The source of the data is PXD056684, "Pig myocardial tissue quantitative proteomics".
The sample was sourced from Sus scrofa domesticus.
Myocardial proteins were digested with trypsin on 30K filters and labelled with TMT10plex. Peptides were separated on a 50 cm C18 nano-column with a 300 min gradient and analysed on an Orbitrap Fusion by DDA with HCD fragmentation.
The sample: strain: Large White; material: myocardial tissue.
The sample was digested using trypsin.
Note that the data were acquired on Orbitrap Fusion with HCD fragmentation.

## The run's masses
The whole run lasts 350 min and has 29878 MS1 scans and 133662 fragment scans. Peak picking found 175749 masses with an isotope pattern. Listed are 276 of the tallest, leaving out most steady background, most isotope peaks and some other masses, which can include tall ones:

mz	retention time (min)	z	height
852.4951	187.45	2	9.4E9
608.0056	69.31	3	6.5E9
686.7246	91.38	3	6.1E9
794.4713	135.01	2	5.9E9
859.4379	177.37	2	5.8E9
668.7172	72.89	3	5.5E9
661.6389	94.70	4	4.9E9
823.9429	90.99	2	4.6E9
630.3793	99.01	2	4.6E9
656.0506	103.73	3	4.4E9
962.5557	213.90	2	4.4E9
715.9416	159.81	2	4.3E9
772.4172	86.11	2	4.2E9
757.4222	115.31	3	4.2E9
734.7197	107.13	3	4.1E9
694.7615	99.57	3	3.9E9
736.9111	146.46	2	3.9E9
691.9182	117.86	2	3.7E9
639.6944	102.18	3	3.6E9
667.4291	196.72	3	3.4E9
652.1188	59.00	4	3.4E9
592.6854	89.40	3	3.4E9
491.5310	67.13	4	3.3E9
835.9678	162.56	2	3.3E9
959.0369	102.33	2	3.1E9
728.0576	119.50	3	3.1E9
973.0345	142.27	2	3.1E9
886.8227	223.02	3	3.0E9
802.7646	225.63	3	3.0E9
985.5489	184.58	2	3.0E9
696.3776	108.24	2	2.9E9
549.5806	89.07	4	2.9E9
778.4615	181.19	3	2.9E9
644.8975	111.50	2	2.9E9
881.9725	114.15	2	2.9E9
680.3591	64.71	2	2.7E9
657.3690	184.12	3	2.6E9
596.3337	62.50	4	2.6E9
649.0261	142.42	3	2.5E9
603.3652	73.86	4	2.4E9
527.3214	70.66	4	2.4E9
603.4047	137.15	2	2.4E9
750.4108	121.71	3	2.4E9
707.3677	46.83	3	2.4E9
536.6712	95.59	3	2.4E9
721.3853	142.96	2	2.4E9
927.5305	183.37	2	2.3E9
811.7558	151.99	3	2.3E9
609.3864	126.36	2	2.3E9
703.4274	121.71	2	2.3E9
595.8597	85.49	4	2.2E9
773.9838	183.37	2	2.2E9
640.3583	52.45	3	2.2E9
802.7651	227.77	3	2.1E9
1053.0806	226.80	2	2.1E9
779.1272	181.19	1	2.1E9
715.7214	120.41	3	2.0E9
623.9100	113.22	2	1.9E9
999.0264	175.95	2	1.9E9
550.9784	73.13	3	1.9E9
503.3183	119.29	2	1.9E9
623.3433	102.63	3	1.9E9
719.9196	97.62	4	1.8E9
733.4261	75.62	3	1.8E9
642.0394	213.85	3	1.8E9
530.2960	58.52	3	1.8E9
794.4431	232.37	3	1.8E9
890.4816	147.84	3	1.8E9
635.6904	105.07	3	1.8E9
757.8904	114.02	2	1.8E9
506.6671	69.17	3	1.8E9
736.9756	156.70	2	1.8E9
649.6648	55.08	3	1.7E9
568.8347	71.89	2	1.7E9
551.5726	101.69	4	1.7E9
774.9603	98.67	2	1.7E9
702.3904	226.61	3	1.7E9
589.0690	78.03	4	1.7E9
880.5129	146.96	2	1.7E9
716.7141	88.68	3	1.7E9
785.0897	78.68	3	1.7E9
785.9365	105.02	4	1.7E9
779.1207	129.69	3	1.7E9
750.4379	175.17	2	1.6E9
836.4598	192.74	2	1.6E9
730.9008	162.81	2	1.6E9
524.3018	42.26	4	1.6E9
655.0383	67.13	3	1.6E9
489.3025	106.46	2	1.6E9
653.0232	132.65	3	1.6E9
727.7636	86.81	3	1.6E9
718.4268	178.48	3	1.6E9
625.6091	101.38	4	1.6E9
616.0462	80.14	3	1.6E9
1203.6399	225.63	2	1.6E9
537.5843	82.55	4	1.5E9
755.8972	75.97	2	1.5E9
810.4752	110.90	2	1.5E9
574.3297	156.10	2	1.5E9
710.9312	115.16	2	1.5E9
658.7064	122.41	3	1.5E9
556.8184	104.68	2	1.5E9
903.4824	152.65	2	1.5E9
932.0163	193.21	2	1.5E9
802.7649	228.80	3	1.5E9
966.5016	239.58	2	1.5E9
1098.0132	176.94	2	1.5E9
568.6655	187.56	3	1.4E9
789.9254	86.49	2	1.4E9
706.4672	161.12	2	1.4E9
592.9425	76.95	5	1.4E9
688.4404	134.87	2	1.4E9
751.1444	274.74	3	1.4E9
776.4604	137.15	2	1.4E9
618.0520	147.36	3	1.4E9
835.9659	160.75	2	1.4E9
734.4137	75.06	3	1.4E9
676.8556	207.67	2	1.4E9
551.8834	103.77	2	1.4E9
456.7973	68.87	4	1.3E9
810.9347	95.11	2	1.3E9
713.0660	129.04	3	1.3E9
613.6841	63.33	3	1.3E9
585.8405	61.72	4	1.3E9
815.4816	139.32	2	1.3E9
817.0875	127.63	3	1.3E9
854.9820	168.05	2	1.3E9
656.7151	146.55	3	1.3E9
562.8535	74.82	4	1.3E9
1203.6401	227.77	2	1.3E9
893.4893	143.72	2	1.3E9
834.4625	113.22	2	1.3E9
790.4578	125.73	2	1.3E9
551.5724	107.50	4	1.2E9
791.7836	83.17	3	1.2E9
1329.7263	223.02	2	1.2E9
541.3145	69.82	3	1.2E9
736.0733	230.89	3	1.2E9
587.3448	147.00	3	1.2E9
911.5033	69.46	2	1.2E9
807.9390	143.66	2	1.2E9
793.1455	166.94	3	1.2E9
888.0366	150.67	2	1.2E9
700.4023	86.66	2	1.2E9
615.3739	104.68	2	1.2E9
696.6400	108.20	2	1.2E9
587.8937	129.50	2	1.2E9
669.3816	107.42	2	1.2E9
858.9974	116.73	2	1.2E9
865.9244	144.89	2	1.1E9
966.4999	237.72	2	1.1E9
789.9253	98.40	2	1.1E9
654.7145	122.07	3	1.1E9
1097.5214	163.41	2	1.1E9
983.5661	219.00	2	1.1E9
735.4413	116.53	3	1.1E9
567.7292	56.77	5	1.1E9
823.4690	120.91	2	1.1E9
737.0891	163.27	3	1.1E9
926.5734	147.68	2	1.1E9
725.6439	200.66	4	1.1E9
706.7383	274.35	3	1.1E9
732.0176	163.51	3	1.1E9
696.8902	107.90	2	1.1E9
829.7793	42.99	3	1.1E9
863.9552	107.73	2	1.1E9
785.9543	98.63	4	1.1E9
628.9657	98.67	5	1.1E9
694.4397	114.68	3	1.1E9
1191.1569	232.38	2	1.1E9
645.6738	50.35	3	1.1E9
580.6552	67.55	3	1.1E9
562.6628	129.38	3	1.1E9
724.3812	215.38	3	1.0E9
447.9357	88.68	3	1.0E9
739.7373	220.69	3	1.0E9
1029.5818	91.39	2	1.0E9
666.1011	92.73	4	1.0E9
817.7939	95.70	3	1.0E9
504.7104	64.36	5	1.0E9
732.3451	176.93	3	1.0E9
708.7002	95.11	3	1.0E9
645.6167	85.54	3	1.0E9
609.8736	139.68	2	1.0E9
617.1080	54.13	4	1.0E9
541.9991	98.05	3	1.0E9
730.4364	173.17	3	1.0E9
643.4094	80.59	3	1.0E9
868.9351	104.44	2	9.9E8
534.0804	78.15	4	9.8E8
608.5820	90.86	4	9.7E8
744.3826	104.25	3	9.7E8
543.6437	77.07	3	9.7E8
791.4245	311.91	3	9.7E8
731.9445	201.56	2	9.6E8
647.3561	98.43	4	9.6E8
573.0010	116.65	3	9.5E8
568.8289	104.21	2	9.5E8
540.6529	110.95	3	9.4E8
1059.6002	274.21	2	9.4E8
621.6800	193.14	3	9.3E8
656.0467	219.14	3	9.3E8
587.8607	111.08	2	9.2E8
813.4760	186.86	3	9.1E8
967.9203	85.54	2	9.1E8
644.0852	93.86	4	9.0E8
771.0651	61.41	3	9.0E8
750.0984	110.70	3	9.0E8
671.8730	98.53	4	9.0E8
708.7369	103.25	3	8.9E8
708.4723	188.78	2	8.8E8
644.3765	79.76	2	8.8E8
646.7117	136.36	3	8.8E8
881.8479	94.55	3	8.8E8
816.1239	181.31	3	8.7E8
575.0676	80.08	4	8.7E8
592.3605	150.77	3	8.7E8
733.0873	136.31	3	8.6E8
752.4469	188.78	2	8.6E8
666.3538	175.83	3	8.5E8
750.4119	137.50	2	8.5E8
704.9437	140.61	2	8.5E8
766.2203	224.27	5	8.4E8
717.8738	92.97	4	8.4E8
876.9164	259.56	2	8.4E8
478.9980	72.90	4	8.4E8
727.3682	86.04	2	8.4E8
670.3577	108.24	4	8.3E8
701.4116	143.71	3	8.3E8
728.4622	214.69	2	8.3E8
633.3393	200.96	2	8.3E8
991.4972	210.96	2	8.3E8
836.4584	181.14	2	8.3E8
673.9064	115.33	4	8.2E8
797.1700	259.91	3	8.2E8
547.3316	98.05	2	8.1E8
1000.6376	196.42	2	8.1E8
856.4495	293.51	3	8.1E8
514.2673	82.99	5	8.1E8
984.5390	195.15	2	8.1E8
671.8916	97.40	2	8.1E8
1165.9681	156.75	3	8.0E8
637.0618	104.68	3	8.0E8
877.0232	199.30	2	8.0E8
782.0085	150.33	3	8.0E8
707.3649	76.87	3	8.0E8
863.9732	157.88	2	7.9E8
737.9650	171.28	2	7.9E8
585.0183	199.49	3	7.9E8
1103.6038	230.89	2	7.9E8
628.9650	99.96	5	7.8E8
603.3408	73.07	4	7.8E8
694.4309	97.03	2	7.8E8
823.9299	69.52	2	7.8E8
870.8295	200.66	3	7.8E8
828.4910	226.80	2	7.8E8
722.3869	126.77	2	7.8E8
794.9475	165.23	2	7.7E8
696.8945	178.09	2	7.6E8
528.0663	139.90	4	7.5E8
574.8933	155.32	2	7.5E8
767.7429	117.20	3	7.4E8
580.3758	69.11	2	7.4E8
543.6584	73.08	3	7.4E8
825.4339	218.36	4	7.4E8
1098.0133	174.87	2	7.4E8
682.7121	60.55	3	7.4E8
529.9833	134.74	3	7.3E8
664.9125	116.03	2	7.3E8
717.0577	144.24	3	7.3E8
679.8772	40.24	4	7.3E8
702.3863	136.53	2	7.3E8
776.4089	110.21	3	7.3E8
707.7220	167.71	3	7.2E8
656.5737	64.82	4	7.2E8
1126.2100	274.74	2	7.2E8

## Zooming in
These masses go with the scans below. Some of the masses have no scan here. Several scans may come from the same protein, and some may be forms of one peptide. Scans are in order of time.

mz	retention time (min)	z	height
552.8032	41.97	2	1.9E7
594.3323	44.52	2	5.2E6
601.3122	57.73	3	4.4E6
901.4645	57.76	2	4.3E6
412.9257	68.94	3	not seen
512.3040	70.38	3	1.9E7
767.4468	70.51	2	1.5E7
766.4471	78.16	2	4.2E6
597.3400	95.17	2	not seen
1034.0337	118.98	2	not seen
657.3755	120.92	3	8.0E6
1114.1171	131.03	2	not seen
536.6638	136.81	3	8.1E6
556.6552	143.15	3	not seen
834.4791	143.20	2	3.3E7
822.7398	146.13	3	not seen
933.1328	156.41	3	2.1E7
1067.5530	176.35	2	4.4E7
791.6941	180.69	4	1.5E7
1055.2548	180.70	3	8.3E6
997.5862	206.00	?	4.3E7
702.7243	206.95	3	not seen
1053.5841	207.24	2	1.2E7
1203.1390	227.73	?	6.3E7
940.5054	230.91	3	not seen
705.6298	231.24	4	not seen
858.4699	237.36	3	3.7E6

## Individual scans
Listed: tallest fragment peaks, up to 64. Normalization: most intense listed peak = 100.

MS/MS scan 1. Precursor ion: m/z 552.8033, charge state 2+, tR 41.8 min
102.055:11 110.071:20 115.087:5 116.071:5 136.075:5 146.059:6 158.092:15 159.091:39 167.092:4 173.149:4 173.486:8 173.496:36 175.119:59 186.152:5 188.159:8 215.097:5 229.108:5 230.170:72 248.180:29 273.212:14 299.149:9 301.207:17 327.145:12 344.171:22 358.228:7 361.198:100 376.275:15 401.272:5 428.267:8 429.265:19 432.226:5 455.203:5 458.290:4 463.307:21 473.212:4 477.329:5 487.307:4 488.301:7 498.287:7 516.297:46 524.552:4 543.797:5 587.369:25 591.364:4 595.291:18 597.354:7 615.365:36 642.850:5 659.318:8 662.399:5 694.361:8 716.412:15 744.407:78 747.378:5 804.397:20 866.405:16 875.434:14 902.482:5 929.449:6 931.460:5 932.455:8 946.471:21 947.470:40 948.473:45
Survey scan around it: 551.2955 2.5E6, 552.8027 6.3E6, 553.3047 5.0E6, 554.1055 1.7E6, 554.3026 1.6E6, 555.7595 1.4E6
Interpretation: (+229.16)-AGASVEWR
Confidence: confident, 99%
From: non-specific serine/threonine protein kinase (A0A8D1NFF7)
Fragment matches: 361.198 y2, 744.407 b6, 230.170 tag ion, 175.119 y1, 516.297 b4, 159.091 immonium W, 615.365 b5, 587.369 a5, 344.171 y2-NH3, 804.397 y7, 429.265 b3, 301.207 b1, 158.092 y1-NH3, 716.412 a6, 273.212 a1, 102.055 immonium E, 659.318 y5-NH3, 597.354 b5-H2O, 488.301 a4, 498.287 b4-H2O, 358.228 b2, 401.272 a3, 747.378 y6, 543.797 parent-H2O^2, 473.212 y3-NH3

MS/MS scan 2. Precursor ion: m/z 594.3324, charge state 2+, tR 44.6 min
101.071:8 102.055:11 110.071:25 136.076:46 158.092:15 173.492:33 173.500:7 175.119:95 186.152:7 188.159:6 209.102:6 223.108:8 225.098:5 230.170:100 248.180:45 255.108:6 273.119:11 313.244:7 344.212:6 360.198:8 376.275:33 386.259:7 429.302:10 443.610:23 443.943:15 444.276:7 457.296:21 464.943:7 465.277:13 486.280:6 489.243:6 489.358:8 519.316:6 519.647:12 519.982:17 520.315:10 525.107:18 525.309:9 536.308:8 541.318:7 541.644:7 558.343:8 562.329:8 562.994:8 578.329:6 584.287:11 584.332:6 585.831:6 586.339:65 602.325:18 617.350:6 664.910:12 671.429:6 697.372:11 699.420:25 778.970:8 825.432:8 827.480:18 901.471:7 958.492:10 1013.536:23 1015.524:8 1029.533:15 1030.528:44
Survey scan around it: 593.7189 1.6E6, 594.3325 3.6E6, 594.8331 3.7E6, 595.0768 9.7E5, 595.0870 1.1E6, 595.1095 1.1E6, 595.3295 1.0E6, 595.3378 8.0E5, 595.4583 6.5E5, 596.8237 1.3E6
Interpretation: (+229.16)-GGLELQADR
Confidence: confident, 99%
From: non-specific serine/threonine protein kinase (A0A8D1NFF7)
Fragment matches: 230.170 tag ion, 175.119 y1, 586.339 b4, 699.420 b5, 1013.536 b8, 457.296 b3, 827.480 b6, 602.325 y5, 158.092 y1-NH3, 102.055 immonium E, 273.119 y2-NH3, 429.302 a3, 101.071 immonium Q, 558.343 a4, 901.471 y8, 344.212 b2, 489.243 y4, 671.429 a5
Probably mixed in: (+229.16)-K(+229.16)K(+229.16)M(+15.99)EGDLNEM(+15.99)EIQLSHANR, 5+, precursor 593.32. Ions: 360.198 y3, 584.287 y5, 697.372 y6, 825.432 y7

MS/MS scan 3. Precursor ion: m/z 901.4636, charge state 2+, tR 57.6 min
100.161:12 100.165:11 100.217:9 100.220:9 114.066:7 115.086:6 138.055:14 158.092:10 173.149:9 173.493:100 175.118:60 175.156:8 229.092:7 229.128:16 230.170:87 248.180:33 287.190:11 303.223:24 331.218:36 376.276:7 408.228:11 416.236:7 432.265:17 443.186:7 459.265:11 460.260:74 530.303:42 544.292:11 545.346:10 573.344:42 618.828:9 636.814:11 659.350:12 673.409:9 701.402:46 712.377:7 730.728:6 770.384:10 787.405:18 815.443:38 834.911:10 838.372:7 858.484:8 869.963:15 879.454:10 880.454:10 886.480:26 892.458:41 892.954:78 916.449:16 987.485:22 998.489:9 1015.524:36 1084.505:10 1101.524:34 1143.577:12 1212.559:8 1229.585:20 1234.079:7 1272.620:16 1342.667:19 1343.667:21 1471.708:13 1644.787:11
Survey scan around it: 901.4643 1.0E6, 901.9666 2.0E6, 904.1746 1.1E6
Interpretation: (+229.16)-TELQNAEQEAGGVAR
Confidence: confident, 99%
From: non-specific serine/threonine protein kinase (A0A8D1NFF7)
Fragment matches: 230.170 tag ion, 892.954 parent-NH3^2, 460.260 b2, 175.118 y1, 701.402 b4, 530.303 y6, 573.344 b3, 892.458 parent-H2O^2, 815.443 b5, 331.218 b1, 1015.524 b7, 1101.524 y11, 886.480 b6, 303.223 a1, 987.485 y10, 1343.667 b10, 1229.585 y12, 1342.667 y13, 787.405 y8, 432.265 a2, 229.128 y2-NH3, 916.449 y9, 1272.620 b9, 1471.708 y14, 1143.577 b8, 659.350 y7, 459.265 y5, 545.346 a3, 158.092 y1-NH3, 1084.505 y11-NH3, 770.384 y8-NH3, 998.489 b7-NH3, 673.409 a4, 858.484 a6, 1212.559 y12-NH3, 443.186 int. QNAE

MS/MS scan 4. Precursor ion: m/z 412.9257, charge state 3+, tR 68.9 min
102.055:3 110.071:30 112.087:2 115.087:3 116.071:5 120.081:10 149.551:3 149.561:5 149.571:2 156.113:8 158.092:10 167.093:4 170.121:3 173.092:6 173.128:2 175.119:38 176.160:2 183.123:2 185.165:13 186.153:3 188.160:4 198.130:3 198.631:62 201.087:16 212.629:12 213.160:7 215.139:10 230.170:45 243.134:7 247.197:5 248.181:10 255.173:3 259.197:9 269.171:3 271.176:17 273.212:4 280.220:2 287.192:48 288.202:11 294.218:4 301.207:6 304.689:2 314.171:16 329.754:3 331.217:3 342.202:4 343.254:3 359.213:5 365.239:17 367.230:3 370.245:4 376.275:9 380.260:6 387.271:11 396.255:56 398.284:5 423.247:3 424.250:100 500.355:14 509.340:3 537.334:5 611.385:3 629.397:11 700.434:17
Interpretation: (+229.16)-GHIAELVLR
Confidence: confident, 99%
From: non-specific serine/threonine protein kinase (A0A8D1NFF7)
Fragment matches: 424.250 b2, 396.255 a2, 287.192 b1, 230.170 tag ion, 175.119 y1, 110.071 immonium H, 271.176 y2-NH3, 700.434 y6, 201.087 int. AE, 314.171 int. IAE, 500.355 y4, 185.165 int. LV-CO, 212.629 b2^2, 387.271 y3, 629.397 y5, 288.202 y2, 215.139 int. EL-CO, 158.092 y1-NH3, 259.197 a1, 213.160 int. LV, 243.134 int. EL, 173.092 int. AE-CO, 537.334 b3, 370.245 y3-NH3, 342.202 int. ELV, 102.055 immonium E, 611.385 y5-H2O, 269.171 b3^2, 509.340 a3, 304.689 b4^2, 112.087 immonium R-NH3

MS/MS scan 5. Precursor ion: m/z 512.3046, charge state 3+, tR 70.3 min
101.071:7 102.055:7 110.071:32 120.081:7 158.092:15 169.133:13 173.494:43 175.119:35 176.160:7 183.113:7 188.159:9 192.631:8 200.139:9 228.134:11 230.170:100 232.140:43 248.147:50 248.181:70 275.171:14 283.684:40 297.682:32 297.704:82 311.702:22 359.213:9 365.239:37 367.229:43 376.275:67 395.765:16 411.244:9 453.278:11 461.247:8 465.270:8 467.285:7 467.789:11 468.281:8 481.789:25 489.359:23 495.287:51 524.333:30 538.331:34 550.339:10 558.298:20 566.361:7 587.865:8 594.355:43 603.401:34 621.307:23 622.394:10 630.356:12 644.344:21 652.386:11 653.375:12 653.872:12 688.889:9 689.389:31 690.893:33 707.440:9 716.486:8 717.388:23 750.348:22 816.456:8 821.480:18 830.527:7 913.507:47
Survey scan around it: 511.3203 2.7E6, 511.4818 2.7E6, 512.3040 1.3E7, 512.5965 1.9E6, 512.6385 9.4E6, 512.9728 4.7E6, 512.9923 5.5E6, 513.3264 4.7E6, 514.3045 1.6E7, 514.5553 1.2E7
Interpretation: (+229.16)-RTVFTRAIEGR
Confidence: doubtful, 25%
Other possibilities: (+229.16)-EGVELQVSSK(+229.16) at M+1 (doubtful, 10%)
Fragment matches (first sequence): 230.170 tag ion, 232.140 y2, 367.229 b4^2, 175.119 y1, 158.092 y1-NH3, 652.386 b9^2, 587.865 b8^2, 120.081 immonium F, 102.055 immonium E

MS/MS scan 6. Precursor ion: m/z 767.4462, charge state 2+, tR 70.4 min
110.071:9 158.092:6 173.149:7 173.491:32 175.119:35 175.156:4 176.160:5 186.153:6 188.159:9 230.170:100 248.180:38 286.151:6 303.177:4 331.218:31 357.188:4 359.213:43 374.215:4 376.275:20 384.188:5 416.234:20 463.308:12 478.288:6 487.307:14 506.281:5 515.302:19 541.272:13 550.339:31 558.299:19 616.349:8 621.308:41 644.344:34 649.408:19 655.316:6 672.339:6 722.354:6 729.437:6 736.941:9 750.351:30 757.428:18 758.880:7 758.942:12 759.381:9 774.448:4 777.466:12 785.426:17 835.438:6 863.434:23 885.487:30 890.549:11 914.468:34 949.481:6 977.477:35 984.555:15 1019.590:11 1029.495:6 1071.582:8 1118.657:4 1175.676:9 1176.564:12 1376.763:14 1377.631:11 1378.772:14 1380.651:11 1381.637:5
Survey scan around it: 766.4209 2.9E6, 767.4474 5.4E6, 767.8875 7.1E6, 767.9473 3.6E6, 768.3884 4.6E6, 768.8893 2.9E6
Interpretation: (+229.16)-EGVELQVSSK(+229.16)
Confidence: confident, 99%
From: non-specific serine/threonine protein kinase (A0A8D1NFF7)
Fragment matches: 230.170 tag ion, 359.213 b1, 644.344 b4, 331.218 a1, 550.339 y3, 885.487 b6, 376.275 y1, 416.234 b2, 515.302 b3, 649.408 y4, 757.428 b5, 984.555 b7, 487.307 a3, 777.466 y5, 463.308 y2, 1019.590 y7, 890.549 y6, 1175.676 y9, 616.349 a4, 1071.582 b8, 729.437 a5, 1118.657 y8
Probably mixed in: (+229.16)-EFDELNPSAQR, 2+, precursor 767.89. Ions: 175.119 y1, 303.177 y2, 374.215 y3, 506.281 b2, 558.299 y5, 621.308 b3, 672.339 y6, 750.351 b4, 785.426 y7, 863.434 b5, 914.468 y8, 977.477 b6, 1029.495 y9, 1176.564 y10

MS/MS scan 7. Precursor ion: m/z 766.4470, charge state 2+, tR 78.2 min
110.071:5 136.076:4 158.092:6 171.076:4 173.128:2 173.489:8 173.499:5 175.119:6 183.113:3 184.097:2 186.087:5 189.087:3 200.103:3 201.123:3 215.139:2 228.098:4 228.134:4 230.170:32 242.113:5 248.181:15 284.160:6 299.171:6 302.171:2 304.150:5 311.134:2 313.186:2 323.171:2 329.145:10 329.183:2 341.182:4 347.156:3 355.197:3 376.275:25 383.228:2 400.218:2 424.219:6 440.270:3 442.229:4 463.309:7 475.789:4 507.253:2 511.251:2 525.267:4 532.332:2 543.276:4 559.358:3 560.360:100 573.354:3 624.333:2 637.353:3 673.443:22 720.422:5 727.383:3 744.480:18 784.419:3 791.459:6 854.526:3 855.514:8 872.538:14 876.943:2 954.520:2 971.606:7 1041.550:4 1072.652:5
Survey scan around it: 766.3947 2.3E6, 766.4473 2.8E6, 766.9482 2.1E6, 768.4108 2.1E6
Interpretation: TSASLTVQALPSK(+229.16)
Confidence: confident, 99%
From: non-specific serine/threonine protein kinase (A0A8D1NFF7)
Fragment matches: 560.360 y3, 230.170 tag ion, 376.275 y1, 673.443 y4, 744.480 y5, 872.538 y6, 329.145 b4-H2O, 855.514 y6-NH3, 971.606 y7, 463.309 y2, 284.160 int. SLT-H2O, 299.171 int. VQA, 242.113 b3-H2O, 1072.652 y8, 442.229 b5-H2O, 171.076 b2-H2O, 543.276 b6-H2O, 228.134 int. VQ, 347.156 b4, 189.087 b2, 201.123 int. SL, 183.113 int. SL-H2O, 200.103 int. QA, 854.526 y6-H2O, 173.128 int. SL-CO, 215.139 int. LT, 954.520 b10-H2O, 400.218 int. TVQA, 329.183 int. TVQ, 302.171 int. SLT, 313.186 int. QAL

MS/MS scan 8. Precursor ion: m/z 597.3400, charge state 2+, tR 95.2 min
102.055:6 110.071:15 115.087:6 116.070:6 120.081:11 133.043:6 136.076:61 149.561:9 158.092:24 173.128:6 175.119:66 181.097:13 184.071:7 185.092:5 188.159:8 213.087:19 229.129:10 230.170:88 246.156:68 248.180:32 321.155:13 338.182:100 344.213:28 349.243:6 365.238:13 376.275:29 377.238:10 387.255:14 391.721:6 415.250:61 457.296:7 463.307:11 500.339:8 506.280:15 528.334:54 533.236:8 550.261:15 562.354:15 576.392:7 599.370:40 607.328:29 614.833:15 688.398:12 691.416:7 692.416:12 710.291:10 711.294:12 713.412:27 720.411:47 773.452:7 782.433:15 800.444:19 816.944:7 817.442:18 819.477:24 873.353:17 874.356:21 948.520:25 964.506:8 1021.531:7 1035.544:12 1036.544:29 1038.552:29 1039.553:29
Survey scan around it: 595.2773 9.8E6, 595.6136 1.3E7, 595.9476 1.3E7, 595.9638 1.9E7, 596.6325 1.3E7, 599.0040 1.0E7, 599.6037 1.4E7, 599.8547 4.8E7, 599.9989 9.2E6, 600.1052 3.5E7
Interpretation: (+229.16)-FETLVEAR
Confidence: confident, 99%
From: non-specific serine/threonine protein kinase (A0A8D1NFF7)
Fragment matches: 230.170 tag ion, 246.156 y2, 175.119 y1, 720.411 b4, 607.328 b3, 948.520 b6, 819.477 b5, 158.092 y1-NH3, 817.442 y7, 506.280 b2, 688.398 y6, 692.416 a4, 120.081 immonium F, 229.129 y2-NH3, 377.238 b1, 349.243 a1, 102.055 immonium E
Probably mixed in: (+229.16)-NALANSLYC(+57.02)PDYR, 3+, precursor 595.96. Ions: 338.182 y2, 415.250 b2, 528.334 b3, 550.261 y4, 599.370 b4, 710.291 y5, 713.412 b5, 800.444 b6, 873.353 y6

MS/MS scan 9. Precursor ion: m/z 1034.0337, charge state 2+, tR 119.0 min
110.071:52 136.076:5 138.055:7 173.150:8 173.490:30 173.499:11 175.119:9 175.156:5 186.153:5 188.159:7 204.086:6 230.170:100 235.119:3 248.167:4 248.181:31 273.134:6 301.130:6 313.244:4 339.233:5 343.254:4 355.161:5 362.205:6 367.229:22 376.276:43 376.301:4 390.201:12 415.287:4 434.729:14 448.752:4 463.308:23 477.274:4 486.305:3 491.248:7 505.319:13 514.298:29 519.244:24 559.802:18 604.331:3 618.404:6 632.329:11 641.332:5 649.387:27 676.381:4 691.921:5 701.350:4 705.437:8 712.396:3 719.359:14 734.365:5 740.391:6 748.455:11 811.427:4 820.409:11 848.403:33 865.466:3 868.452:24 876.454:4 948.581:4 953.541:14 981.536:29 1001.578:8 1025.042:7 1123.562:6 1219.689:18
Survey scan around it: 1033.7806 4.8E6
Interpretation: (+229.16)-C(+57.02)ELSEPSSTVVWSK(+229.16)
Confidence: fairly confident, 90%
From: non-specific serine/threonine protein kinase (A0A8D1NFF7)
Fragment matches: 230.170 tag ion, 376.276 y1, 848.403 b5, 649.387 y3, 519.244 b2, 463.308 y2, 1219.689 y9, 719.359 b4, 390.201 b1, 820.409 a5, 632.329 b3, 748.455 y4, 1025.042 parent-H2O^2, 491.248 a2, 362.205 a1, 701.350 b4-H2O, 604.331 a3

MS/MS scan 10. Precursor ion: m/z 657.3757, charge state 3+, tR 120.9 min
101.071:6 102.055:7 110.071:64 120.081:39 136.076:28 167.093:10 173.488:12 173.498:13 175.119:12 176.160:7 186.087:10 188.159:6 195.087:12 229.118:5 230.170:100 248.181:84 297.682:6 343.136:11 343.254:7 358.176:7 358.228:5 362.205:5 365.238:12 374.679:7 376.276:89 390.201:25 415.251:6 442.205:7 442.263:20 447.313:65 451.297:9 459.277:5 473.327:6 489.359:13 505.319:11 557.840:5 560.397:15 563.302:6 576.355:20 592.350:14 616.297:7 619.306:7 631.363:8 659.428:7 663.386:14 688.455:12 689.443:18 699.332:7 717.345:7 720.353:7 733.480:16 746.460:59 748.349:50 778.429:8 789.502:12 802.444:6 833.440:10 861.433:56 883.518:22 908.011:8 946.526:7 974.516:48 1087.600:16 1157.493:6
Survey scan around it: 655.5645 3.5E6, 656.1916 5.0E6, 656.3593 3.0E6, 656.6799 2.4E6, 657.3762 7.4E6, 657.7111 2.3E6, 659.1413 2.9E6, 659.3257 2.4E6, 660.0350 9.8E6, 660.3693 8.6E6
Interpretation: (+229.16)-GATC(+57.02)ELLIHGLEAK(+229.16)
Confidence: confident, 99%
From: non-specific serine/threonine protein kinase (A0A8D1NFF7)
Fragment matches: 230.170 tag ion, 376.276 y1, 447.313 y2, 110.071 immonium H, 746.460 y5, 861.433 b6, 748.349 b5, 974.516 b7, 883.518 y6, 442.263 y6^2, 576.355 y3, 689.443 y4, 1087.600 b8, 195.087 int. HG, 167.093 int. HG-CO, 833.440 a6, 619.306 b4, 720.353 a5, 102.055 immonium E, 946.526 a7, 459.277 b3, 358.228 b2

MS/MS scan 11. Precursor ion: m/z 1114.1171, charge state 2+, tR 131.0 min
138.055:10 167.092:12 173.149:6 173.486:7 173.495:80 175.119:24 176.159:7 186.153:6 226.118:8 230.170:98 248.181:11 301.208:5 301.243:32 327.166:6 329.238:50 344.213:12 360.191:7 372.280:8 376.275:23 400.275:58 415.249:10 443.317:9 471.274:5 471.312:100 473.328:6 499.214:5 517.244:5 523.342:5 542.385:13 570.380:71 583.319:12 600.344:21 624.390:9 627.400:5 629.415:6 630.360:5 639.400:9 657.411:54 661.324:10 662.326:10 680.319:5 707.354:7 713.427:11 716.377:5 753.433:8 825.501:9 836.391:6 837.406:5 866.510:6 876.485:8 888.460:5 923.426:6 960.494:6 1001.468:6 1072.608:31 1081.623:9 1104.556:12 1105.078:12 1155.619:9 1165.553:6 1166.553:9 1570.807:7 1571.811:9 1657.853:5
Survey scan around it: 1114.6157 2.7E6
Interpretation: (+229.16)-VAAVSPAGSGEPVYLPQTVR
Confidence: confident, 99%
From: non-specific serine/threonine protein kinase (A0A8D1NFF7)
Fragment matches: 471.312 b3, 230.170 tag ion, 570.380 b4, 400.275 b2, 657.411 b5, 329.238 b1, 301.243 a1, 1072.608 y9, 175.119 y1, 600.344 y5, 542.385 a4, 583.319 y5-NH3, 713.427 y6, 1155.619 b11, 825.501 b7, 443.317 a3, 639.400 b5-H2O, 1571.811 y15 M+1, 372.280 a2, 226.118 int. PQ, 876.485 y7, 1570.807 y15, 360.191 int. PVY, 629.415 a5, 327.166 int. PQT, 1657.853 y16, 499.214 int. PAGSGE

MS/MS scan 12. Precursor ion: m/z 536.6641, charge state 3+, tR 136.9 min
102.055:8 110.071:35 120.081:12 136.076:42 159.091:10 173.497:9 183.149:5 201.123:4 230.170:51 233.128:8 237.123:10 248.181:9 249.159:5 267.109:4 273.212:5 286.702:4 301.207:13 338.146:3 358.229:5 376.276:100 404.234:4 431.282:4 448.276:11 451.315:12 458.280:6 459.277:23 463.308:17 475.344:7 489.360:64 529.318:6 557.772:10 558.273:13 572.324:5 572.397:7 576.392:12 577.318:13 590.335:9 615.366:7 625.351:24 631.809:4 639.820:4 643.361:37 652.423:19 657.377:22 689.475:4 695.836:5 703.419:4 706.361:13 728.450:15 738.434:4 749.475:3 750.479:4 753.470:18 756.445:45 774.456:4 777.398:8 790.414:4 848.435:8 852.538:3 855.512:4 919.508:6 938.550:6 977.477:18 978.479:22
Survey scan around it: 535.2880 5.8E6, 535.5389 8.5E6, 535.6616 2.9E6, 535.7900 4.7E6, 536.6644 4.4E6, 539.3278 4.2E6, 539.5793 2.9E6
Interpretation: (+229.16)-AGTPSLVTYLK(+229.16)
Confidence: confident, 99%
From: non-specific serine/threonine protein kinase (A0A8D1NFF7)
Fragment matches: 376.276 y1, 489.360 y2, 230.170 tag ion, 756.445 b6, 136.076 immonium Y, 643.361 b5, 625.351 b5-H2O, 459.277 b3, 652.423 y3, 753.470 y4, 728.450 a6, 301.207 b1, 615.366 a5, 938.550 b8-H2O, 358.229 b2, 273.212 a1, 855.512 b7, 738.434 b6-H2O, 431.282 a3, 201.123 int. SL, 852.538 y5
Probably mixed in: (+229.16)-AFEEAAEHFQPYIK(+229.16), 4+, precursor 535.29. Ions: 448.276 b2, 577.318 b3, 706.361 b4, 749.475 y4, 777.398 b5, 848.435 b6, 977.477 b7

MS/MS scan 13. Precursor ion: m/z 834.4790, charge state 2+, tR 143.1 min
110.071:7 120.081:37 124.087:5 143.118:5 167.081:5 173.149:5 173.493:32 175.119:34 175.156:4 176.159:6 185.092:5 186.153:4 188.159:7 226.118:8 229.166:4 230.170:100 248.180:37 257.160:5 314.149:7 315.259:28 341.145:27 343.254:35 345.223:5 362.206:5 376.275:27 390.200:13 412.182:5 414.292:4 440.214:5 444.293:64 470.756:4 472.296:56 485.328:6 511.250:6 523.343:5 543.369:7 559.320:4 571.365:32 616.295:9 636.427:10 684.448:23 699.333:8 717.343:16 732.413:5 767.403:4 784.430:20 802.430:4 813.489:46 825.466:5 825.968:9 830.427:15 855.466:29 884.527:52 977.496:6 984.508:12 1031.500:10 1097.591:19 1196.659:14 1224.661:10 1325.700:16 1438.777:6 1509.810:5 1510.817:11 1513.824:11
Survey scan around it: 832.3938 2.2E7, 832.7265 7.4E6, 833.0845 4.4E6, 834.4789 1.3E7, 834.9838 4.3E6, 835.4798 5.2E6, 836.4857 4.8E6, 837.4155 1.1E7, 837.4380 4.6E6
Interpretation: (+229.16)-LEVLEAPQDVAVR
Confidence: confident, 99%
From: non-specific serine/threonine protein kinase (A0A8D1NFF7)
Fragment matches: 230.170 tag ion, 444.293 y4, 472.296 b2, 884.527 b6, 813.489 b5, 343.254 b1, 175.119 y1, 571.365 b3, 855.466 y8, 315.259 a1, 341.145 int. PQD, 684.448 b4, 784.430 y7, 1097.591 y10, 1325.700 y12, 1196.659 y11, 984.508 y9, 1224.661 b9, 825.968 parent-NH3^2, 226.118 int. PQ, 543.369 a3, 511.250 int. PQDVA, 440.214 int. PQDV, 412.182 int. APQD, 345.223 y3, 257.160 y2-NH3, 825.466 parent-H2O^2, 767.403 y7-NH3, 559.320 y5

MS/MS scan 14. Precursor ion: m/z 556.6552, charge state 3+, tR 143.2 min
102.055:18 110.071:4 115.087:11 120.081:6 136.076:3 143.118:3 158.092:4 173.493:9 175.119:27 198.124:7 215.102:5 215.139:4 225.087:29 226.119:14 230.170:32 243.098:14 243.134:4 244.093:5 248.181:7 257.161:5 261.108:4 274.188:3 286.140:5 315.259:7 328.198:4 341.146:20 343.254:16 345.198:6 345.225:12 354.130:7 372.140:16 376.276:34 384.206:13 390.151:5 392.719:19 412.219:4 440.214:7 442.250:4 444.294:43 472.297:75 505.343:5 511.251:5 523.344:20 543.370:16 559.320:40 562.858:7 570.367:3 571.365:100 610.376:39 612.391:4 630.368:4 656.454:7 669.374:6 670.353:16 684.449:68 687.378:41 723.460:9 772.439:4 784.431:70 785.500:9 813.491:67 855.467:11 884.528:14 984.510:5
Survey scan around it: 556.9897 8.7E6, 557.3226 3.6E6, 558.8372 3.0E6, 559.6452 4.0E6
Same neutral mass as scan 13, in a different charge state and at about the same time. The peaks in common include scan 13's b6, y1, y3, y4, y5, y7, y8 and y9.
Interpretation: (+229.16)-LEVLEAPQDVAVR
Confidence: confident, 99%
From: non-specific serine/threonine protein kinase (A0A8D1NFF7)
Fragment matches: 571.365 b3, 472.297 b2, 784.431 y7, 684.449 b4, 813.491 b5, 444.294 y4, 687.378 y6, 559.320 y5, 230.170 tag ion, 175.119 y1, 341.146 int. PQD, 392.719 y7^2, 102.055 immonium E, 543.370 a3, 343.254 b1, 670.353 y6-NH3, 884.528 b6, 226.119 int. PQ, 384.206 y7-NH3^2, 345.225 y3, 855.467 y8, 785.500 a5, 315.259 a1, 198.124 int. PQ-CO, 656.454 a4, 440.214 int. PQDV, 669.374 y6-H2O, 257.161 y2-NH3, 984.510 y9, 511.251 int. PQDVA, 215.102 int. DV, 244.093 int. QD, 286.140 int. DVA, 215.139 int. LE-CO, 243.134 int. LE, 328.198 y3-NH3, 158.092 y1-NH3, 274.188 y2

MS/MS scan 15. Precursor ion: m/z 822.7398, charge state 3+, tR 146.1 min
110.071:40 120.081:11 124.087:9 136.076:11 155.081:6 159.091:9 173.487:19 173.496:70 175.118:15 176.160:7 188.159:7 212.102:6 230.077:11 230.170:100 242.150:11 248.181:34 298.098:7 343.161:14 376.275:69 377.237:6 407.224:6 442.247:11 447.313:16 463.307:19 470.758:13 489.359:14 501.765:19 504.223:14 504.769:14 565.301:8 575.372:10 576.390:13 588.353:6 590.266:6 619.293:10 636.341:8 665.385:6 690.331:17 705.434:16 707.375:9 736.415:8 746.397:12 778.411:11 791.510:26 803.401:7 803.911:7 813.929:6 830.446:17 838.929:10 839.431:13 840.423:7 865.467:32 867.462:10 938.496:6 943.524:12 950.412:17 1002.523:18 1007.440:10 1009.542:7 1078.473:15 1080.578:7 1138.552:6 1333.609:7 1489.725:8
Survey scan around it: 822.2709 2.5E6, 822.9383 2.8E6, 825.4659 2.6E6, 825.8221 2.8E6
Interpretation: (+229.16)-MEEAMEGATATLHC(+57.02)ELSK(+229.16)
Confidence: confident, 99%
From: non-specific serine/threonine protein kinase (A0A8D1NFF7)
Fragment matches: 230.170 tag ion, 376.275 y1, 110.071 immonium H, 865.467 y5, 501.765 y6^2, 463.307 y2, 1002.523 y6, 690.331 b4, 950.412 b6, 705.434 y4, 1078.473 b8, 576.390 y3, 1007.440 b7, 619.293 b3
Probably mixed in: (+229.16)-FGMAAAMAGTMK(+229.16), 2+, precursor 822.94. Ions: 565.301 b3, 636.341 b4, 665.385 y4, 707.375 b5, 778.411 b6, 867.462 y6, 938.496 y7, 1009.542 y8, 1080.578 y9, 1138.552 b10

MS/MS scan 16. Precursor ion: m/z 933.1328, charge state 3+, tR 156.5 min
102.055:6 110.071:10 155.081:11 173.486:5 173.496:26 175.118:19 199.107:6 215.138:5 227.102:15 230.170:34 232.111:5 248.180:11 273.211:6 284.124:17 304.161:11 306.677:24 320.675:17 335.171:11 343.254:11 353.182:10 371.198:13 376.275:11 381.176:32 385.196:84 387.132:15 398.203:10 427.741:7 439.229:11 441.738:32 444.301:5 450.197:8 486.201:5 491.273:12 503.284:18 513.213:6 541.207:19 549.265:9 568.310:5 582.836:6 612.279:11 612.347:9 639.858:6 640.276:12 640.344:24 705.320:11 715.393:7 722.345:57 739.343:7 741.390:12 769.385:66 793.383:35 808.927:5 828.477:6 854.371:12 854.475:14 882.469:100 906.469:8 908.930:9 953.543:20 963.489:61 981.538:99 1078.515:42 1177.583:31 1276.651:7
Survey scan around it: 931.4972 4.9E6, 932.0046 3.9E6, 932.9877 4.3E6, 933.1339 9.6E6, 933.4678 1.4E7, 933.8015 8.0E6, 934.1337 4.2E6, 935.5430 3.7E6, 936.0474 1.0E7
Interpretation: (+229.16)-LC(+57.02)HELVPGPEC(+57.02)VVDGLAPGETYR
Confidence: confident, 99%
From: non-specific serine/threonine protein kinase (A0A8D1NFF7)
Fragment matches: 882.469 b5, 981.538 b6, 385.196 b4^2, 769.385 b4, 963.489 y9, 722.345 y6, 1078.515 y10, 793.383 y7, 230.170 tag ion, 381.176 int. PGPE, 441.738 b5^2, 1177.583 y11, 640.344 b3, 953.543 a6, 541.207 int. PGPEC(+57.02), 175.118 y1, 503.284 b2, 320.675 b3^2, 284.124 int. GPE, 387.132 int. PEC(+57.02), 227.102 int. PE, 854.475 a5, 640.276 int. PGPEC(+57.02)V, 741.390 a4, 491.273 b6^2, 155.081 int. PG, 705.320 y6-NH3, 439.229 y3, 343.254 b1, 110.071 immonium H, 612.347 a3, 908.930 y17^2, 906.469 y8, 1276.651 y12, 199.107 int. PE-CO, 102.055 immonium E, 568.310 b8^2, 486.201 int. PEC(+57.02)V

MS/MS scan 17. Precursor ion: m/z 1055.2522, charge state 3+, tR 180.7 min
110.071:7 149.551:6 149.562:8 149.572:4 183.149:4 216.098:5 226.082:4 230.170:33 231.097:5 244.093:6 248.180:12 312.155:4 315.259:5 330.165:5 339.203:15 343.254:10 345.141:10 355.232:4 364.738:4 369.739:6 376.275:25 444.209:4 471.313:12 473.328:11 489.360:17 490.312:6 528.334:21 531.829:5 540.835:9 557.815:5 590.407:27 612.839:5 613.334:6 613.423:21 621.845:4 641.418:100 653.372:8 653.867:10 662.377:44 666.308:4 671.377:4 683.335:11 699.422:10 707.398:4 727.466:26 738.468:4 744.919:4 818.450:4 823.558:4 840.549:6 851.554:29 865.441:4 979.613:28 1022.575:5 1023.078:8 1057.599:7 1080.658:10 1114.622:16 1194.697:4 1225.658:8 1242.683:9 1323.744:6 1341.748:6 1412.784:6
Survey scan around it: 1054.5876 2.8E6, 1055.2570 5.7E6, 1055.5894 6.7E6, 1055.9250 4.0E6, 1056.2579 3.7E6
Interpretation: (+229.16)-LQGLPLQTNEVTEVAVQGGC(+57.02)IHTLK(+229.16)
Confidence: confident, 99%
From: non-specific serine/threonine protein kinase (A0A8D1NFF7)
Fragment matches: 641.418 b4, 662.377 y10-H2O^2, 230.170 tag ion, 851.554 b6, 979.613 b7, 590.407 y3, 727.466 y4, 376.275 y1, 613.423 a4, 528.334 b3, 489.360 y2, 1114.622 y8, 339.203 int. PLQ, 471.313 b2, 683.335 int. PLQTNE, 1080.658 b8, 343.254 b1, 345.141 int. TNE, 1242.683 y9, 1225.658 y9-NH3, 110.071 immonium H, 1057.599 y7, 840.549 y5, 1323.744 b10, 244.093 int. NE, 1412.784 y11, 1341.748 y10, 613.334 y9-NH3^2, 216.098 int. TN, 231.097 int. TE, 330.165 int. EVT, 315.259 a1, 557.815 y8^2, 612.839 y9-H2O^2, 1194.697 b9, 738.468 b5, 621.845 y9^2, 355.232 y4-H2O^2, 312.155 int. EVT-H2O, 823.558 a6, 444.209 int. TNEV, 226.082 int. NE-H2O, 671.377 y10^2

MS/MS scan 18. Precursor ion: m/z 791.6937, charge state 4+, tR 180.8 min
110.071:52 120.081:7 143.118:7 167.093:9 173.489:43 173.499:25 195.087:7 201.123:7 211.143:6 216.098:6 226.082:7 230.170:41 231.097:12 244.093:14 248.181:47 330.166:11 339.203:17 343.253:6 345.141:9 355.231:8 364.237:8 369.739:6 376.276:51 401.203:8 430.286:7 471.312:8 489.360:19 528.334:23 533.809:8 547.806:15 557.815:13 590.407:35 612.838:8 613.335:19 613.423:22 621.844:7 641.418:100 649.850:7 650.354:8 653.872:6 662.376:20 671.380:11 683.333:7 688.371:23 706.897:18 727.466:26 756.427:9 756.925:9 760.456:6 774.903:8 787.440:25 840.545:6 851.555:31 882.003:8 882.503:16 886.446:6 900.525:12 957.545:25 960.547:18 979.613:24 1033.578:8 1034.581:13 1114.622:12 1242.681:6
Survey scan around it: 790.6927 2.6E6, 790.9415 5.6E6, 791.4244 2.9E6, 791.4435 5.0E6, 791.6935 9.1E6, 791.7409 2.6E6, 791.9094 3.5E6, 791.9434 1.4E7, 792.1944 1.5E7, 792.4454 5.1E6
The same neutral mass as scan 17, at another charge and at about the same time. The peaks in common include scan 17's y3, y4, y5, y8, y8^2, y9, y9^2 and y10^2.
Interpretation: (+229.16)-LQGLPLQTNEVTEVAVQGGC(+57.02)IHTLK(+229.16)
Confidence: confident, 99%
From: non-specific serine/threonine protein kinase (A0A8D1NFF7)
Fragment matches: 641.418 b4, 110.071 immonium H, 376.276 y1, 230.170 tag ion, 590.407 y3, 851.555 b6, 727.466 y4, 787.440 parent-NH3^4, 979.613 b7, 528.334 b3, 613.423 a4, 662.376 y10-H2O^2, 489.360 y2, 613.335 y9-NH3^2, 706.897 y11^2, 339.203 int. PLQ, 244.093 int. NE, 557.815 y8^2, 1114.622 y8, 231.097 int. TE, 330.166 int. EVT, 671.380 y10^2, 756.925 y12^2 M+1, 345.141 int. TNE, 756.427 y12^2, 612.838 y9-H2O^2, 355.231 y4-H2O^2, 401.203 int. TEVA, 364.237 y4^2, 471.312 b2, 201.123 int. VT, 621.844 y9^2, 226.082 int. NE-H2O, 683.333 int. PLQTNE, 1242.681 y9, 840.545 y5, 216.098 int. TN, 211.143 int. LP, 343.253 b1

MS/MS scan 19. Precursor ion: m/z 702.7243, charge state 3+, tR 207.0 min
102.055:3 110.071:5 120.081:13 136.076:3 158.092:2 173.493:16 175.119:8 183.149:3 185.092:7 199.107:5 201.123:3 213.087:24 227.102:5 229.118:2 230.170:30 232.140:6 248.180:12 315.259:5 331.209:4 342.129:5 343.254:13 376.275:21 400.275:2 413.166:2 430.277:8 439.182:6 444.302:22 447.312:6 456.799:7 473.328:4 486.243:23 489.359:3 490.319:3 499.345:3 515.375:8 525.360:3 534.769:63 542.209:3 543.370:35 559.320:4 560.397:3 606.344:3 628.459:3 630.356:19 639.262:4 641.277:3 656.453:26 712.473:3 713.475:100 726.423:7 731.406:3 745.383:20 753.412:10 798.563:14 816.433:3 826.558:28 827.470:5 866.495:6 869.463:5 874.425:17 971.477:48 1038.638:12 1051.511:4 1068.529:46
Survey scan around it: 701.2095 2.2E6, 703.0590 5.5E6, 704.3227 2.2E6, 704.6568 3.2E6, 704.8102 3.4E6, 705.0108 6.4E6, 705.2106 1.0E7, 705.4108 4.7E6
Interpretation: (+229.16)-LTVLGLPDPPEDAEVVGR
Confidence: confident, 99%
From: non-specific serine/threonine protein kinase (A0A8D1NFF7)
Fragment matches: 713.475 b5, 534.769 y10^2, 971.477 y9, 1068.529 y10, 543.370 b3, 230.170 tag ion, 826.558 b6, 656.453 b4, 213.087 int. PD, 486.243 y9^2, 444.302 b2, 745.383 y7, 630.356 y6, 874.425 y8, 798.563 a6, 343.254 b1, 1038.638 b8, 515.375 a3, 430.277 y4, 175.119 y1, 185.092 int. PD-CO, 232.140 y2, 439.182 int. DPPE, 342.129 int. PED, 199.107 int. PE-CO, 315.259 a1, 227.102 int. PE, 559.320 y5, 331.209 y3, 1051.511 y10-NH3, 639.262 int. PPEDAE, 525.360 b3-H2O, 542.209 int. PEDAE, 201.123 int. TV, 102.055 immonium E, 628.459 a4, 641.277 int. PEDAEV, 413.166 int. PEDA, 229.118 int. EV, 158.092 y1-NH3
Probably mixed in: (+229.16)-AFTGFIVEADTPGVQIGR, 3+, precursor 703.05. Ions: 606.344 b4, 726.423 y7, 753.412 b5, 827.470 y8, 866.495 b6

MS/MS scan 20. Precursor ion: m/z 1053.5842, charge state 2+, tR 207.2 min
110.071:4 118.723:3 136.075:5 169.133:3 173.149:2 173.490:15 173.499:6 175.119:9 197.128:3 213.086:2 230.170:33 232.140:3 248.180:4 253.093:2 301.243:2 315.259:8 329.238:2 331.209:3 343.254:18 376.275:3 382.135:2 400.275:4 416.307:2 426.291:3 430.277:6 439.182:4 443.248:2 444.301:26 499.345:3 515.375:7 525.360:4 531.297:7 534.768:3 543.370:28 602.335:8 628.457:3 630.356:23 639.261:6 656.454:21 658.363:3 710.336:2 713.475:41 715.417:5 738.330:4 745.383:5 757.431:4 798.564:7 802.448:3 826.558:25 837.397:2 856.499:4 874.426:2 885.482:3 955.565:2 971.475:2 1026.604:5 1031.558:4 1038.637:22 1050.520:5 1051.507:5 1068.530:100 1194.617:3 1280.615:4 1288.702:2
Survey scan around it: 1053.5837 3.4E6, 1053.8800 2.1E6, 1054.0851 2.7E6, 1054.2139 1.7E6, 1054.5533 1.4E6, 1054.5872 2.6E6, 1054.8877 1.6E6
Same neutral mass as scan 19, at another charge and at about the same time. Shared peaks include scan 19's y3, y4, y6, y7, y8, y9, y10 and y10^2.
Interpretation: (+229.16)-LTVLGLPDPPEDAEVVGR
Confidence: confident, 99%
From: non-specific serine/threonine protein kinase (A0A8D1NFF7)
Fragment matches: 1068.530 y10, 713.475 b5, 230.170 tag ion, 543.370 b3, 444.301 b2, 826.558 b6, 630.356 y6, 1038.637 b8, 656.454 b4, 343.254 b1, 175.119 y1, 315.259 a1, 798.564 a6, 515.375 a3, 639.261 int. PPEDAE, 430.277 y4, 745.383 y7, 1051.507 y10-NH3, 1050.520 y10-H2O, 1280.615 y12, 525.360 b3-H2O, 439.182 int. DPPE, 426.291 b2-H2O, 534.768 y10^2, 232.140 y2, 628.457 a4, 331.209 y3, 416.307 a2, 971.475 y9, 874.426 y8, 213.086 int. PD

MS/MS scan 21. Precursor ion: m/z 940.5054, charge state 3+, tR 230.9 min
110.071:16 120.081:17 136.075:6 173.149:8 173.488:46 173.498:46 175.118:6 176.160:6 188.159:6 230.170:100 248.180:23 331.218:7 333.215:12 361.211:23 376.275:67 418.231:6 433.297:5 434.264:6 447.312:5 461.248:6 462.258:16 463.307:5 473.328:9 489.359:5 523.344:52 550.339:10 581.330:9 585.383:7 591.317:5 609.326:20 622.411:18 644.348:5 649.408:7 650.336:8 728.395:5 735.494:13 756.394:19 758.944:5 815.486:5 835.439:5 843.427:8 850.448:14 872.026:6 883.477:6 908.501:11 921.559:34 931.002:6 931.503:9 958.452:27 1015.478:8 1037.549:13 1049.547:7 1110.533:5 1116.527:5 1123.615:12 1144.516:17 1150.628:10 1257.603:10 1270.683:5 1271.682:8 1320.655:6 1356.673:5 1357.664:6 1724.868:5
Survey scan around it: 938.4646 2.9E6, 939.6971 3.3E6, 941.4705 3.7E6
Interpretation: (+229.16)-TFGDTVAQVGDVLHLEC(+57.02)VVSSK(+229.16)
Confidence: confident, 99%
From: non-specific serine/threonine protein kinase (A0A8D1NFF7)
Fragment matches: 230.170 tag ion, 376.275 y1, 120.081 immonium F, 110.071 immonium H, 850.448 b6, 1037.549 y7, 908.501 y6, 1150.628 y8, 550.339 y3, 650.336 b4, 649.408 y4, 1049.547 b8, 331.218 b1, 883.477 b15-NH3^2, 1320.655 b11, 644.348 y9^2, 463.307 y2, 835.439 b14^2
Probably mixed in: (+229.16)-MTFFSDGELVFK(+229.16), 2+, precursor 940.00. Ions: 462.258 b2, 523.344 y2, 609.326 b3, 622.411 y3, 735.494 y4, 756.394 b4, 843.427 b5, 921.559 y6, 958.452 b6, 1015.478 b7, 1123.615 y8, 1144.516 b8, 1257.603 b9, 1270.683 y9, 1356.673 b10

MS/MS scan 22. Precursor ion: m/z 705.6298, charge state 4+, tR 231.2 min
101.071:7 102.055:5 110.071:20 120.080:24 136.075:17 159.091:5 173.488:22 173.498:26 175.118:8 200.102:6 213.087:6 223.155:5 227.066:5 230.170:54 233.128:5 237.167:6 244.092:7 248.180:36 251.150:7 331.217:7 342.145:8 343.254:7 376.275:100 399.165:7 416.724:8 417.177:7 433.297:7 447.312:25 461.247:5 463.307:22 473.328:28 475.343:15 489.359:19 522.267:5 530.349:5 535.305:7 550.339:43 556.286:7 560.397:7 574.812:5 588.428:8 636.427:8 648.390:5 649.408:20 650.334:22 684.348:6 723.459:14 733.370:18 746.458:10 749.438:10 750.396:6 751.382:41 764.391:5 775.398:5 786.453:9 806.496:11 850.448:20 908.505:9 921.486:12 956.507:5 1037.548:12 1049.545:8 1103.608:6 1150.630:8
The same neutral mass as scan 21, in a different charge state and at about the same time. Recurring here: that scan's b8, y1, y2, y3, y4, y6, y7 and y8.
Interpretation: (+229.16)-TFGDTVAQVGDVLHLEC(+57.02)VVSSK(+229.16)
Confidence: confident, 99%
From: non-specific serine/threonine protein kinase (A0A8D1NFF7)
Fragment matches: 376.275 y1, 230.170 tag ion, 550.339 y3, 751.382 b5, 120.080 immonium F, 463.307 y2, 650.334 b4, 110.071 immonium H, 649.408 y4, 850.448 b6, 733.370 b5-H2O, 921.486 b7, 1037.548 y7, 908.505 y6, 1150.630 y8, 1049.545 b8, 101.071 immonium Q, 251.150 int. LH, 535.305 b3, 331.217 b1, 200.102 int. AQ, 102.055 immonium E, 956.507 b16^2, 223.155 y2-H2O^2

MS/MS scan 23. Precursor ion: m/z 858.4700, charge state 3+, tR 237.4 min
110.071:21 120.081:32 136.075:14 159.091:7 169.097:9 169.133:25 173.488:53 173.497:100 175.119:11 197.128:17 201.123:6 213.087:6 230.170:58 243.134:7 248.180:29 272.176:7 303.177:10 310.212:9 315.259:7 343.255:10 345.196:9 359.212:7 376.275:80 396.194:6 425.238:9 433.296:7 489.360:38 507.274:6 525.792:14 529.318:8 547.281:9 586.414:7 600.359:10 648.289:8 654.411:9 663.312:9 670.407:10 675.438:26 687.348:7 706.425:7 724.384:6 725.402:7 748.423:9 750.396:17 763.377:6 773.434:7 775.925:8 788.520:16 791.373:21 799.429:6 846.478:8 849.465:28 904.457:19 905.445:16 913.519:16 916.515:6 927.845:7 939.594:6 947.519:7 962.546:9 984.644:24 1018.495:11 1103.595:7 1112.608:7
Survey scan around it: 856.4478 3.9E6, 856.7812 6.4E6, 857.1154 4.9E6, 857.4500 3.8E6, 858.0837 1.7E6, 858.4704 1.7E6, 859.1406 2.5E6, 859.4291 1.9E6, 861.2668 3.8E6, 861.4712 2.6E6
Interpretation: (+229.16)-LC(+57.02)C(+57.02)QLNNSELGAPVLWLK(+229.16)
Confidence: confident, 99%
From: non-specific serine/threonine protein kinase (A0A8D1NFF7)
Fragment matches: 376.275 y1, 230.170 tag ion, 489.360 y2, 675.438 y3, 984.644 y6, 791.373 b4, 904.457 b5, 788.520 y4, 1018.495 b6, 343.255 b1, 663.312 b3, 310.212 int. PVL, 315.259 a1, 159.091 immonium W, 763.377 a4
Probably mixed in: (+229.16)-ASFTNVIETQFTVSGLTEDQR, 3+, precursor 858.11. Ions: 175.119 y1, 303.177 y2, 648.289 y5, 750.396 b5, 849.465 b6, 962.546 b7

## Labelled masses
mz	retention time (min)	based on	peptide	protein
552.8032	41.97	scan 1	(+229.16)-AGASVEWR	non-specific serine/threonine protein kinase (A0A8D1NFF7)
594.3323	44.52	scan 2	(+229.16)-GGLELQADR	non-specific serine/threonine protein kinase (A0A8D1NFF7)
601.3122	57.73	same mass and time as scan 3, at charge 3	(+229.16)-TELQNAEQEAGGVAR	non-specific serine/threonine protein kinase (A0A8D1NFF7)
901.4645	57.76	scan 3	(+229.16)-TELQNAEQEAGGVAR	non-specific serine/threonine protein kinase (A0A8D1NFF7)
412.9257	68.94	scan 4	(+229.16)-GHIAELVLR	non-specific serine/threonine protein kinase (A0A8D1NFF7)
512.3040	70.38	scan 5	(+229.16)-RTVFTRAIEGR (only a guess)	-
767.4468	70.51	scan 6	(+229.16)-EGVELQVSSK(+229.16)	non-specific serine/threonine protein kinase (A0A8D1NFF7)
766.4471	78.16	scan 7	TSASLTVQALPSK(+229.16)	non-specific serine/threonine protein kinase (A0A8D1NFF7)
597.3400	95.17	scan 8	(+229.16)-FETLVEAR	non-specific serine/threonine protein kinase (A0A8D1NFF7)
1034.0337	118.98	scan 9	(+229.16)-C(+57.02)ELSEPSSTVVWSK(+229.16)	non-specific serine/threonine protein kinase (A0A8D1NFF7)
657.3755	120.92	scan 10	(+229.16)-GATC(+57.02)ELLIHGLEAK(+229.16)	non-specific serine/threonine protein kinase (A0A8D1NFF7)
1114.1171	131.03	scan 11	(+229.16)-VAAVSPAGSGEPVYLPQTVR	non-specific serine/threonine protein kinase (A0A8D1NFF7)
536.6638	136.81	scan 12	(+229.16)-AGTPSLVTYLK(+229.16)	non-specific serine/threonine protein kinase (A0A8D1NFF7)
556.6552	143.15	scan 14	(+229.16)-LEVLEAPQDVAVR	non-specific serine/threonine protein kinase (A0A8D1NFF7)
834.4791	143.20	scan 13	(+229.16)-LEVLEAPQDVAVR	non-specific serine/threonine protein kinase (A0A8D1NFF7)
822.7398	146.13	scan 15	(+229.16)-MEEAMEGATATLHC(+57.02)ELSK(+229.16)	non-specific serine/threonine protein kinase (A0A8D1NFF7)
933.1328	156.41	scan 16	(+229.16)-LC(+57.02)HELVPGPEC(+57.02)VVDGLAPGETYR	non-specific serine/threonine protein kinase (A0A8D1NFF7)
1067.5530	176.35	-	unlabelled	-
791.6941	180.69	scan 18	(+229.16)-LQGLPLQTNEVTEVAVQGGC(+57.02)IHTLK(+229.16)	non-specific serine/threonine protein kinase (A0A8D1NFF7)
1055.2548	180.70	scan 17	(+229.16)-LQGLPLQTNEVTEVAVQGGC(+57.02)IHTLK(+229.16)	non-specific serine/threonine protein kinase (A0A8D1NFF7)
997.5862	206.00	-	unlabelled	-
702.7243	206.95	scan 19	(+229.16)-LTVLGLPDPPEDAEVVGR	non-specific serine/threonine protein kinase (A0A8D1NFF7)
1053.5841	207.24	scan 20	(+229.16)-LTVLGLPDPPEDAEVVGR	non-specific serine/threonine protein kinase (A0A8D1NFF7)
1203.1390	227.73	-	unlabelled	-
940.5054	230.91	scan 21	(+229.16)-TFGDTVAQVGDVLHLEC(+57.02)VVSSK(+229.16)	non-specific serine/threonine protein kinase (A0A8D1NFF7)
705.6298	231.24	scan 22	(+229.16)-TFGDTVAQVGDVLHLEC(+57.02)VVSSK(+229.16)	non-specific serine/threonine protein kinase (A0A8D1NFF7)
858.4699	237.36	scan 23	(+229.16)-LC(+57.02)C(+57.02)QLNNSELGAPVLWLK(+229.16)	non-specific serine/threonine protein kinase (A0A8D1NFF7)

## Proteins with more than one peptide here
- Scans 1, 2, 3, 4, 6, 7, 8, 9, 10, 11, 12, 13, 14, 15, 16, 17, 18, 19, 20, 21, 22 and 23: 18 peptides of non-specific serine/threonine protein kinase (A0A8D1NFF7). These scans cover residues 4306-4318, 4325-4342, 4478-4500, 4508-4516, 4576-4583, 4643-4685, 4692-4705, 4765-4789, 5008-5020, 5093-5110, 5147-5169, 5172-5191, 5386-5396, 5474-5495 and 5633-5640 of its 7155 residues.